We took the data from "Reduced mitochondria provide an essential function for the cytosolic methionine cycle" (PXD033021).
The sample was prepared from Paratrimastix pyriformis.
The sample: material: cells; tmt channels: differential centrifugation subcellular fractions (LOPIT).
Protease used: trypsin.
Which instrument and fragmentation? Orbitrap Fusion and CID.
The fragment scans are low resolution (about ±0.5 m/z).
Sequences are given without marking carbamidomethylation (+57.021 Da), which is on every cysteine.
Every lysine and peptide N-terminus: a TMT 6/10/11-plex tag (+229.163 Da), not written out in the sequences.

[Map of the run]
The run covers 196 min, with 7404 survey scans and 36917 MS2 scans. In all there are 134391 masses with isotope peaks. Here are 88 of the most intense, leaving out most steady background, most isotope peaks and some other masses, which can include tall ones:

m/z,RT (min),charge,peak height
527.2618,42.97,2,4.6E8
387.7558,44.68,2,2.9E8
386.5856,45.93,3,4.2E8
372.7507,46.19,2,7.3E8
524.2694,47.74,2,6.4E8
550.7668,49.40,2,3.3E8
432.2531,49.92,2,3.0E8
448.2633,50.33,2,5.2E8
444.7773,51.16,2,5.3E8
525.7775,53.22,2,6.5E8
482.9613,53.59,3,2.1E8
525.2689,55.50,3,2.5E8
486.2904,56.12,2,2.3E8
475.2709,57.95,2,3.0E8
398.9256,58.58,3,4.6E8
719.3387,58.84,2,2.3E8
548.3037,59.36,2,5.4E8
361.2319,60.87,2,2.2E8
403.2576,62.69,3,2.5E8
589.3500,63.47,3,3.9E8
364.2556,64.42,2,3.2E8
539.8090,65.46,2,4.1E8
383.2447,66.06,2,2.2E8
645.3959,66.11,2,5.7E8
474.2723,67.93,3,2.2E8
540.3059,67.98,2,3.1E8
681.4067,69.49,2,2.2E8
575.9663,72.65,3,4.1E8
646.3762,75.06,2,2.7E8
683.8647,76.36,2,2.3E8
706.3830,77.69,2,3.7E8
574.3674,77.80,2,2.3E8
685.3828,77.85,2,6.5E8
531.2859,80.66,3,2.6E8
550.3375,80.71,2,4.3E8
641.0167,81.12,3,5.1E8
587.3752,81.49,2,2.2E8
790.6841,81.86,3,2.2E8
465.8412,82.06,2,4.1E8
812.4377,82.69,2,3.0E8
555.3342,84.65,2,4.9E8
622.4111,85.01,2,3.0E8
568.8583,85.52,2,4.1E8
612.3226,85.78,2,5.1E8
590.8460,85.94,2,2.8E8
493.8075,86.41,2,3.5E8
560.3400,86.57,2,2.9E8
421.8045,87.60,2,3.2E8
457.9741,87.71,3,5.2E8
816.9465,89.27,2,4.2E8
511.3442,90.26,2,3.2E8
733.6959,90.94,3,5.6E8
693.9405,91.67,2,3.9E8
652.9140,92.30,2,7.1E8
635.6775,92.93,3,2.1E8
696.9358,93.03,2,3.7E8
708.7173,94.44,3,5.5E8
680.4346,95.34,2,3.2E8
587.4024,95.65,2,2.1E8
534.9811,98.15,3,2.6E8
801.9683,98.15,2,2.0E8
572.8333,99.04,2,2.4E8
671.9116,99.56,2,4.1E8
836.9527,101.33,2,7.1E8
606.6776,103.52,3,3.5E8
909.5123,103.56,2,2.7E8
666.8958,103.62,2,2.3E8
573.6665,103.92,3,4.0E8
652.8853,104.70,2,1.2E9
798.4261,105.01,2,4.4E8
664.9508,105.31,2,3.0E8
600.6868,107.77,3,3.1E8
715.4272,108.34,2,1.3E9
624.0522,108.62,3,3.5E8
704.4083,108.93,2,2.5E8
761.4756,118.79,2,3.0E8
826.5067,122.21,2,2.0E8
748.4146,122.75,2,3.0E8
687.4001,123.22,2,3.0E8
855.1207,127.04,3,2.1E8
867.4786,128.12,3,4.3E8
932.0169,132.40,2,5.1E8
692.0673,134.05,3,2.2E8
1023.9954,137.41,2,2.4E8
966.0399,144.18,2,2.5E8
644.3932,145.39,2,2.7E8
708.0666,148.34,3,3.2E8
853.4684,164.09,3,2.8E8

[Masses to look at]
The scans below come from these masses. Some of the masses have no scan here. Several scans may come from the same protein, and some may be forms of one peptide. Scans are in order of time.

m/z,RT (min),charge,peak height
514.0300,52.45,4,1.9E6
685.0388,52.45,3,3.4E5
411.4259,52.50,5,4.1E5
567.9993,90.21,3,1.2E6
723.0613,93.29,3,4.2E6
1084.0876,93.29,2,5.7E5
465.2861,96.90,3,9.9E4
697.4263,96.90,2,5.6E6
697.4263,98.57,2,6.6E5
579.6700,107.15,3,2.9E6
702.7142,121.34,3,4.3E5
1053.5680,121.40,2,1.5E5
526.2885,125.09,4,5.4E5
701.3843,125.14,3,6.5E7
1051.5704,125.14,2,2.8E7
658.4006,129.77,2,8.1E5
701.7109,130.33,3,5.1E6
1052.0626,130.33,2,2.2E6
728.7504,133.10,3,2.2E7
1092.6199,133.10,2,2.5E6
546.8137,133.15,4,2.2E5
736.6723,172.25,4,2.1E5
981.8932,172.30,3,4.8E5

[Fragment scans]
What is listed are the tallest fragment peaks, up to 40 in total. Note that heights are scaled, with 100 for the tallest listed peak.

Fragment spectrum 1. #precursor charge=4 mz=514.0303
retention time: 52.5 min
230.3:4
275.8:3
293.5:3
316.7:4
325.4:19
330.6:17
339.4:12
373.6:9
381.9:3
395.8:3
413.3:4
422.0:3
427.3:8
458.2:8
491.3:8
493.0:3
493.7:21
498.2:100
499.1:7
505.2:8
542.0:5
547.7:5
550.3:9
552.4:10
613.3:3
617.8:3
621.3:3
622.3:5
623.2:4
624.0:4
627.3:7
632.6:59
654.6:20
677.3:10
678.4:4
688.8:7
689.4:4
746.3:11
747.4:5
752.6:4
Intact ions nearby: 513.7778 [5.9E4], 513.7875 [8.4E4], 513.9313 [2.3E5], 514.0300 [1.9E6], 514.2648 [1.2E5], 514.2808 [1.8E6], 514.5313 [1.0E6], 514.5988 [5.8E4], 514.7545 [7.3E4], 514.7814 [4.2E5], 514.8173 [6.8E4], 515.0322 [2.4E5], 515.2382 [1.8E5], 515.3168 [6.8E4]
Leading candidate: M[+15.9949]NWICKPVHTHR
Estimated confidence: 99%
Close rivals: none found
From: Ribosomal protein L15 (PAPYR_7334, A0ABQ8UDB3)
Peak annotations: {"632.6": "y8++", "654.6": "b6++", "325.4": "y5++", "339.4": "b3++", "746.3": "y6", "677.3": "b3", "552.4": "y7++", "373.6": "y6++", "550.3": "y4", "491.3": "b2", "747.4": "y6 13C", "752.6": "b8++", "413.3": "y3", "678.4": "b3 13C"}

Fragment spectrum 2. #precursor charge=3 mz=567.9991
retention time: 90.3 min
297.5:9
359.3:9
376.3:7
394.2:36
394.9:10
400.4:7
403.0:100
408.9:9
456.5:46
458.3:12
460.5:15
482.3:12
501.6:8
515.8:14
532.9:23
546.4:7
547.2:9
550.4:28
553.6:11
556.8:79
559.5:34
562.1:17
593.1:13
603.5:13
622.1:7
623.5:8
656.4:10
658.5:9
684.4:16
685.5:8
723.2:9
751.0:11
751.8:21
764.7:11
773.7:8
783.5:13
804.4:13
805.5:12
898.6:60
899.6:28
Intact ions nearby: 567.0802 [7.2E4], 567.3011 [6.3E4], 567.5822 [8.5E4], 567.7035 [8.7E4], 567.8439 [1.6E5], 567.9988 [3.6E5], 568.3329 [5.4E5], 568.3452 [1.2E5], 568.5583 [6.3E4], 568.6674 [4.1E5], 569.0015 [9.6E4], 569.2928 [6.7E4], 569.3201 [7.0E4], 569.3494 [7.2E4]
Leading candidate: EVILVDPNHPAIR
Estimated confidence: 99%
Close rivals: none found
From: Ribosomal protein L15 (PAPYR_7334, A0ABQ8UDB3)
Peak annotations: {"403.0": "y7++", "898.6": "b6", "899.6": "b6 13C", "562.1": "p-H2O+++", "684.4": "b4", "460.5": "y8++", "804.4": "y7", "783.5": "b5", "458.3": "b2", "764.7": "b12++", "359.3": "y3 or b1", "685.5": "b4 13C", "546.4": "b8-H2O++"}

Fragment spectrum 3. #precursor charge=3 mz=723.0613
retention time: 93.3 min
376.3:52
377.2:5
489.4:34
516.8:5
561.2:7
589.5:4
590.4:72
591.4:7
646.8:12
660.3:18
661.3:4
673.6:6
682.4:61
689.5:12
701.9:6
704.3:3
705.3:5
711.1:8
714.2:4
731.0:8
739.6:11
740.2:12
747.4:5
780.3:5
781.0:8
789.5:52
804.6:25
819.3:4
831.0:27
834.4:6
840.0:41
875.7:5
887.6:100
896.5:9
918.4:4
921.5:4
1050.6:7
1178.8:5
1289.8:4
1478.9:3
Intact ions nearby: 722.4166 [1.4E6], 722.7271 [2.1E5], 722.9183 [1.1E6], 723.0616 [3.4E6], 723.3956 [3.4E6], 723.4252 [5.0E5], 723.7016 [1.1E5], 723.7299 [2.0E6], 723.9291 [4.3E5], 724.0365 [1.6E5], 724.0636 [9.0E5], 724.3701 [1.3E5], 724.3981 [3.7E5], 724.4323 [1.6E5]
Leading candidate: TMVVSSSEQNADVTIK
Estimated confidence: 99%
Close rivals: none found
From: E3 ubiquitin-protein ligase HERC2 (PAPYR_6903, A0ABQ8UH86)
Peak annotations: {"887.6": "b15-H2O++", "590.4": "y3", "682.4": "b11++", "789.5": "b13++", "376.3": "y1", "840.0": "b14++", "489.4": "y2", "831.0": "b14-H2O++", "804.6": "y5", "660.3": "b4", "689.5": "y4", "740.2": "b12++", "646.8": "b10++", "896.5": "b15++", "731.0": "b12-H2O++", "711.1": "y11++", "561.2": "b3", "1050.6": "b8", "591.4": "y3 13C", "834.4": "b6", "701.9": "y11-H2O++", "377.2": "y1 13C", "747.4": "b5", "875.7": "y6", "516.8": "b8-H2O++", "780.3": "b13-H2O++", "1178.8": "b9", "921.5": "b7", "661.3": "b4 13C", "1478.9": "b12"}

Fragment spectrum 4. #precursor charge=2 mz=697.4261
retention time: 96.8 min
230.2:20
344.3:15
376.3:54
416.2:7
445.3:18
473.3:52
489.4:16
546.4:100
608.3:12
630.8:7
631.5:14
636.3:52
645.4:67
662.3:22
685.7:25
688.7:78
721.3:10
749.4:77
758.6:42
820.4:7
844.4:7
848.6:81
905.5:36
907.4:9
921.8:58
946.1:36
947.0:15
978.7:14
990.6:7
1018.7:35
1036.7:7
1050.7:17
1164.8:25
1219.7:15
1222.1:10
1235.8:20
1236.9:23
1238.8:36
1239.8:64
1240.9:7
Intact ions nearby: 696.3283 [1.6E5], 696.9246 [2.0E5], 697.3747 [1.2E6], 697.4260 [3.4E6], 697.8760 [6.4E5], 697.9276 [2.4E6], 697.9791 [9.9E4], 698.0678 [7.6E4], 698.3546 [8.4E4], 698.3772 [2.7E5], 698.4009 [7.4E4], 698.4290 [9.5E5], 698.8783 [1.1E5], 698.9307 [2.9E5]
Leading candidate: NQ[+0.9840]YLVGIK
Estimated confidence: 98%
Close rivals: none found
From: Ribosomal protein L15 (PAPYR_7334, A0ABQ8UDB3)
Peak annotations: {"546.4": "y3", "848.6": "b5", "688.7": "p-H2O++", "749.4": "b4", "645.4": "y4", "921.8": "y6", "376.3": "y1", "636.3": "b3", "473.3": "b2", "758.6": "y5", "905.5": "b6", "1018.7": "b7", "445.3": "a2", "1050.7": "y7", "489.4": "y2", "344.3": "b1", "608.3": "a3", "990.6": "a7", "820.4": "a5"}

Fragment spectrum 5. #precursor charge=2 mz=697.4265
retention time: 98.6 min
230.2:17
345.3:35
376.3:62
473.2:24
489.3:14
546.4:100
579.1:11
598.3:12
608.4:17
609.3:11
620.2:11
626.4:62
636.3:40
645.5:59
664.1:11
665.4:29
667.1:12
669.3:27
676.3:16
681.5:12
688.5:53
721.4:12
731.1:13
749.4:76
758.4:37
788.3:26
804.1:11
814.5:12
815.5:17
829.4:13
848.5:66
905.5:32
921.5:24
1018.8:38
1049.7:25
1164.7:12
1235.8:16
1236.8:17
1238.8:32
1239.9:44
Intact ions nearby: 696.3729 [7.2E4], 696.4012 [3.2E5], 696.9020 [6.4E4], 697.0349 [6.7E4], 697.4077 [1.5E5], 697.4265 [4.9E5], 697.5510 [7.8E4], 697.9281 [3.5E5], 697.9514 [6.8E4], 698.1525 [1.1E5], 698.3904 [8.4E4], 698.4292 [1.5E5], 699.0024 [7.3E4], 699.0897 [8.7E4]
The same precursor as scan 4, but 2 min later. A modification may sit on another residue here, which would move the fragments between the two sites. Shared peaks include scan 4's b5, b6, y1, y2, y3, y4, y5 and y6.
Leading candidate: N[+0.9840]QYLVGIK
Estimated confidence: 98%
Close rivals: none found
From: Ribosomal protein L15 (PAPYR_7334, A0ABQ8UDB3)
Peak annotations: {"546.4": "y3", "749.4": "b4", "848.5": "b5", "376.3": "y1", "645.5": "y4", "688.5": "p-H2O++", "636.3": "b3", "758.4": "y5", "345.3": "b1", "905.5": "b6", "1049.7": "y7", "473.2": "b2", "921.5": "y6", "608.4": "a3", "489.3": "y2", "721.4": "a4"}

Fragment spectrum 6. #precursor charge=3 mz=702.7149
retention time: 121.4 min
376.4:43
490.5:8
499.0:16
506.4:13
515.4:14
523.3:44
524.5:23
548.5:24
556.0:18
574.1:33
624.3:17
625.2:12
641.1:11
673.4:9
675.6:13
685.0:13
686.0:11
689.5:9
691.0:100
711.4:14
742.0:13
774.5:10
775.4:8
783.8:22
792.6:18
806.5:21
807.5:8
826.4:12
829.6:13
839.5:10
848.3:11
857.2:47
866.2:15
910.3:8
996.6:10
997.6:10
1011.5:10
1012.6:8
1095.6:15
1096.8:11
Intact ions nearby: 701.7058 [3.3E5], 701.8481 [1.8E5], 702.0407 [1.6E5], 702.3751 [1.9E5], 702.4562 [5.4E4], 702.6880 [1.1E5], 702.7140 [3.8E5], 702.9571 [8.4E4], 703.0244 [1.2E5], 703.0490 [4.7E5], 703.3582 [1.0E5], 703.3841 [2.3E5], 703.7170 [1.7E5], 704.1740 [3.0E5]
Leading candidate: VLNSYW[+3.9949]VGQDSTFK
Estimated confidence: 90%
Close rivals: none found
From: Ribosomal protein L15 (PAPYR_7334, A0ABQ8UDB3)
Peak annotations: {"857.2": "b13-H2O++", "523.3": "y2", "376.4": "y1", "548.5": "b7++", "806.5": "b5", "556.0": "y8++", "792.6": "b12++", "624.3": "y3", "1095.6": "b7", "866.2": "b13++", "711.4": "y4", "742.0": "b11++", "506.4": "y7++", "826.4": "y5", "641.1": "b9++", "1096.8": "b7 13C", "1011.5": "y7", "996.6": "b6", "689.5": "b10-H2O++", "1012.6": "y7 13C", "807.5": "b5 13C"}

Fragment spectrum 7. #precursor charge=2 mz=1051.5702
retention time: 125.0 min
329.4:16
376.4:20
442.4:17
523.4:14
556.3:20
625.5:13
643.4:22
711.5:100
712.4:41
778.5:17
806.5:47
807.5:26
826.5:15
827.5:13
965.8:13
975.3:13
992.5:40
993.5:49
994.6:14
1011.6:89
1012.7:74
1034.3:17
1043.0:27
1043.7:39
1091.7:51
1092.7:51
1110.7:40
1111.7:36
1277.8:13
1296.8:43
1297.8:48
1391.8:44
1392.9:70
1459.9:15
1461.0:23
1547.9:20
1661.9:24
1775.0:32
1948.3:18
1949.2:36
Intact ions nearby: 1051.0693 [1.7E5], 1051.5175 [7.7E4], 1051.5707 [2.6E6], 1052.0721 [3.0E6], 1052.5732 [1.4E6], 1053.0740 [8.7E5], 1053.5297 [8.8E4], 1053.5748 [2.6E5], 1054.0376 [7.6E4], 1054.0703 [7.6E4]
Compared with scan 6, the neutral mass is about 4.00 Da lighter. The peaks in common include scan 6's b5, y1, y2, y4, y5 and y7. Shifted by that mass: scan 6's b6 to 992.5, b7 to 1091.7.
Leading candidate: VLNSYWVGQDSTFK
Estimated confidence: 99%
Close rivals: none found
From: Ribosomal protein L15 (PAPYR_7334, A0ABQ8UDB3)
Peak annotations: {"711.5": "y4", "1011.6": "y7", "1091.7": "b7", "806.5": "b5", "1391.8": "b10", "1296.8": "y9", "712.4": "y4 13C", "992.5": "b6", "1110.7": "y8", "807.5": "b5 13C", "643.4": "b4", "556.3": "b3", "376.4": "y1", "442.4": "b2", "778.5": "a5", "329.4": "b1", "826.5": "y5", "1459.9": "y10", "523.4": "y2", "625.5": "b4-H2O"}

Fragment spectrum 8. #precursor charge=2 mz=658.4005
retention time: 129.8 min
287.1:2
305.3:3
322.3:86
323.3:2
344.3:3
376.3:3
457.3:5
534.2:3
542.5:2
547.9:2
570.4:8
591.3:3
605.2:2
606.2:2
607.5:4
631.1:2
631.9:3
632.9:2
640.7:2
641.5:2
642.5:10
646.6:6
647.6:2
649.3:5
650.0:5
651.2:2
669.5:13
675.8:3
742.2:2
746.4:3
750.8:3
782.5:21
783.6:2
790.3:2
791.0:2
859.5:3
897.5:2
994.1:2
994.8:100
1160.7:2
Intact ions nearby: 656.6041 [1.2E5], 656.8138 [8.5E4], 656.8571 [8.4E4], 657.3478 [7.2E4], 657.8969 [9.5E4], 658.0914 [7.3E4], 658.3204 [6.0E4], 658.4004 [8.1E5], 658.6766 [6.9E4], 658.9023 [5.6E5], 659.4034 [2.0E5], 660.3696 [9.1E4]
Leading candidate: NILVLPN[+0.9840]FR
Estimated confidence: 99%
Close rivals: none found
From: E3 ubiquitin-protein ligase HERC2 (PAPYR_6903, A0ABQ8UH86)
Peak annotations: {"994.8": "b7", "322.3": "y2", "782.5": "b5", "669.5": "b4", "570.4": "b3", "649.3": "p-H2O++", "457.3": "b2", "305.3": "y2-NH3", "344.3": "b1", "859.5": "y7", "746.4": "y6", "534.2": "y4", "783.6": "b5 13C", "641.5": "a4"}

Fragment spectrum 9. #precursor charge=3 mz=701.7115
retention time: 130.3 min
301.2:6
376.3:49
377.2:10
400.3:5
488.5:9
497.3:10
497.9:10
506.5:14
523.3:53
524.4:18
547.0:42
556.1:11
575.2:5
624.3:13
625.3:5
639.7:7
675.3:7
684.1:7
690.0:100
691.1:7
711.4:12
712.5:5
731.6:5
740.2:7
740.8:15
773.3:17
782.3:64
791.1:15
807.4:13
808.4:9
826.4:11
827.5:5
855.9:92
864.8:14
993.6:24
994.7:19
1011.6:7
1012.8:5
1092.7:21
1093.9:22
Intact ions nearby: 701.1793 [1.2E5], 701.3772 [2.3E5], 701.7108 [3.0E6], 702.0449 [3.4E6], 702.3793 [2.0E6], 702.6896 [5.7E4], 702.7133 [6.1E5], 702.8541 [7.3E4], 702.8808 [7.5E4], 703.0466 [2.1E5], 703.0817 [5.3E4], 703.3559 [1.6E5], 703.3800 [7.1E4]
Against scan 7, the neutral mass is about 0.99 Da heavier. Shared peaks include scan 7's y1, y2, y4, y5 and y7.
Leading candidate: VLN[+0.9840]SYWVGQDSTFK
Estimated confidence: 85%
Close rivals: another sequence or form, probability 15%
From: Ribosomal protein L15 (PAPYR_7334, A0ABQ8UDB3)
Peak annotations: {"523.3": "y2", "376.3": "y1", "547.0": "b7++", "993.6": "b6", "1092.7": "b7", "994.7": "b6 13C", "524.4": "y2 13C", "791.1": "b12++", "740.8": "b11++", "864.8": "b13++", "506.5": "y7++", "807.4": "b5", "624.3": "y3", "711.4": "y4", "556.1": "y8++", "826.4": "y5", "377.2": "y1 13C", "497.3": "y7-H2O++ or b6++", "1011.6": "y7", "301.2": "a1", "575.2": "b8++", "625.3": "y3 13C", "731.6": "b11-H2O++", "712.5": "y4 13C", "827.5": "y5 13C"}

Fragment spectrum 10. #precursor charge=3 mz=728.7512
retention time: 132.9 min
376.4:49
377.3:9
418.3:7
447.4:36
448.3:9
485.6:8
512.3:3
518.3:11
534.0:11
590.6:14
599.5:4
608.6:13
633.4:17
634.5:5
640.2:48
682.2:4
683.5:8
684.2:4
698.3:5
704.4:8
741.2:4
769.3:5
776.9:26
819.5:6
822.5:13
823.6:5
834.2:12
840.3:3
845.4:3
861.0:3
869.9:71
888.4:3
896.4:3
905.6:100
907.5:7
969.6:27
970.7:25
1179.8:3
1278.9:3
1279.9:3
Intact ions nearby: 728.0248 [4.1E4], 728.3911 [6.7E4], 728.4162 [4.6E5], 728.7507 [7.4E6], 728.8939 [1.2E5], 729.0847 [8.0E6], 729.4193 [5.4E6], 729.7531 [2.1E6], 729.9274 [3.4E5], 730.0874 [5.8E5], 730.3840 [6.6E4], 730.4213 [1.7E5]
Leading candidate: STPPPIFPLVSDADAAK
Estimated confidence: 99%
Close rivals: none found
From: E3 ubiquitin-protein ligase HERC2 (PAPYR_6903, A0ABQ8UH86)
Peak annotations: {"869.9": "b15++", "376.4": "y1", "640.2": "b10++", "447.4": "y2", "969.6": "b7", "776.9": "b13++", "633.4": "y4", "590.6": "b9++", "608.6": "y10++", "822.5": "b6", "834.2": "b14++", "518.3": "y3", "534.0": "b8++", "377.3": "y1 13C", "448.3": "y2 13C", "485.6": "b7++", "683.5": "b11++", "704.4": "y5", "418.3": "b2", "819.5": "y6", "823.6": "b6 13C", "634.5": "y4 13C", "741.2": "b12++", "599.5": "y10-H2O++", "682.2": "y11++", "1278.9": "b10", "888.4": "y7-H2O", "1179.8": "b9"}

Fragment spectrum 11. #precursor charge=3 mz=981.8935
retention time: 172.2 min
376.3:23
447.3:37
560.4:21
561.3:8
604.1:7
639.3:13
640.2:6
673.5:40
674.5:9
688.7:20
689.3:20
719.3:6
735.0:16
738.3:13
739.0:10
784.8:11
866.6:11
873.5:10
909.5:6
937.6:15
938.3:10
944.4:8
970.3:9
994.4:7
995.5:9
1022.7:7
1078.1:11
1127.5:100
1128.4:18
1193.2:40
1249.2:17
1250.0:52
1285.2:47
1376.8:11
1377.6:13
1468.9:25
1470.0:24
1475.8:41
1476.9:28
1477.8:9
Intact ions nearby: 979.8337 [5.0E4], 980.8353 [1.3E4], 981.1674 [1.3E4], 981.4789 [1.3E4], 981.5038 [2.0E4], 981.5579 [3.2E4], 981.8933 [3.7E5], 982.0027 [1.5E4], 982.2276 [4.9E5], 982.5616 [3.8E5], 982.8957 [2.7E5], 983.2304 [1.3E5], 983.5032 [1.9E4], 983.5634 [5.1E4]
Leading candidate: LSM[+15.9949]AAFAGPDAVVPAQDLATVLLAK
Estimated confidence: 99%
Close rivals: none found
From: E3 ubiquitin-protein ligase HERC2 (PAPYR_6903, A0ABQ8UH86)
Peak annotations: {"1127.5": "b21-H2O++", "1475.8": "b13", "673.5": "y4", "447.3": "y2", "1476.9": "b13 13C", "1468.9": "y12", "1470.0": "y12 13C", "376.3": "y1", "560.4": "y3", "688.7": "b12++", "735.0": "y12++", "937.6": "b7", "738.3": "b13++", "639.3": "b11++", "866.6": "b6", "784.8": "y13++", "1376.8": "b12", "873.5": "y6", "674.5": "y4 13C", "944.4": "b17++", "561.3": "y3 13C", "604.1": "b10++", "994.4": "b8", "719.3": "b5", "909.5": "a7"}

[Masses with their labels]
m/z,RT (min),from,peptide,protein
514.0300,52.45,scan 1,M[+15.9949]NWICKPVHTHR,Ribosomal protein L15 (A0ABQ8UDB3)
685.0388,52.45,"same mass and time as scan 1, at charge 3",M[+15.9949]NWICKPVHTHR,Ribosomal protein L15 (A0ABQ8UDB3)
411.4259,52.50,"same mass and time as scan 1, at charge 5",M[+15.9949]NWICKPVHTHR,Ribosomal protein L15 (A0ABQ8UDB3)
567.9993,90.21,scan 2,EVILVDPNHPAIR,Ribosomal protein L15 (A0ABQ8UDB3)
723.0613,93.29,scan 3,TMVVSSSEQNADVTIK,E3 ubiquitin-protein ligase HERC2 (A0ABQ8UH86)
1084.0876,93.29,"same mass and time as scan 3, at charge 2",TMVVSSSEQNADVTIK,E3 ubiquitin-protein ligase HERC2 (A0ABQ8UH86)
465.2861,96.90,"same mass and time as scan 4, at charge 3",NQ[+0.9840]YLVGIK,Ribosomal protein L15 (A0ABQ8UDB3)
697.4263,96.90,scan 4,NQ[+0.9840]YLVGIK,Ribosomal protein L15 (A0ABQ8UDB3)
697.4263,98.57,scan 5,N[+0.9840]QYLVGIK,Ribosomal protein L15 (A0ABQ8UDB3)
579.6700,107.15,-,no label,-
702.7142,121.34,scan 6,VLNSYW[+3.9949]VGQDSTFK,Ribosomal protein L15 (A0ABQ8UDB3)
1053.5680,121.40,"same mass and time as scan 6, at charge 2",VLNSYW[+3.9949]VGQDSTFK,Ribosomal protein L15 (A0ABQ8UDB3)
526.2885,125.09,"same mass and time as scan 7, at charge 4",VLNSYWVGQDSTFK,Ribosomal protein L15 (A0ABQ8UDB3)
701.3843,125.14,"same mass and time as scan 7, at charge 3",VLNSYWVGQDSTFK,Ribosomal protein L15 (A0ABQ8UDB3)
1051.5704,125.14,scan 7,VLNSYWVGQDSTFK,Ribosomal protein L15 (A0ABQ8UDB3)
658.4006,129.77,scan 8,NILVLPN[+0.9840]FR,E3 ubiquitin-protein ligase HERC2 (A0ABQ8UH86)
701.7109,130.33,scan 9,VLN[+0.9840]SYWVGQDSTFK,Ribosomal protein L15 (A0ABQ8UDB3)
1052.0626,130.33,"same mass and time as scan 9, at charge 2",VLN[+0.9840]SYWVGQDSTFK,Ribosomal protein L15 (A0ABQ8UDB3)
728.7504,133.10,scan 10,STPPPIFPLVSDADAAK,E3 ubiquitin-protein ligase HERC2 (A0ABQ8UH86)
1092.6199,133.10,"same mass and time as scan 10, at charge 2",STPPPIFPLVSDADAAK,E3 ubiquitin-protein ligase HERC2 (A0ABQ8UH86)
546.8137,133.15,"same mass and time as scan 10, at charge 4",STPPPIFPLVSDADAAK,E3 ubiquitin-protein ligase HERC2 (A0ABQ8UH86)
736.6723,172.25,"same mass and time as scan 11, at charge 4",LSM[+15.9949]AAFAGPDAVVPAQDLATVLLAK,E3 ubiquitin-protein ligase HERC2 (A0ABQ8UH86)
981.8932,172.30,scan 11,LSM[+15.9949]AAFAGPDAVVPAQDLATVLLAK,E3 ubiquitin-protein ligase HERC2 (A0ABQ8UH86)

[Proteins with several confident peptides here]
- Scans 1, 2, 4, 5, 6, 7 and 9: 4 peptides of Ribosomal protein L15 (PAPYR_7334, A0ABQ8UDB3). These scans cover residues 84-91, 113-126, 129-141 and 146-157 of its 202 residues.
- Scans 3, 8, 10 and 11: 4 peptides of E3 ubiquitin-protein ligase HERC2 (PAPYR_6903, A0ABQ8UH86). These scans cover residues 16-31, 106-131 and 143-167 of its 4214 residues.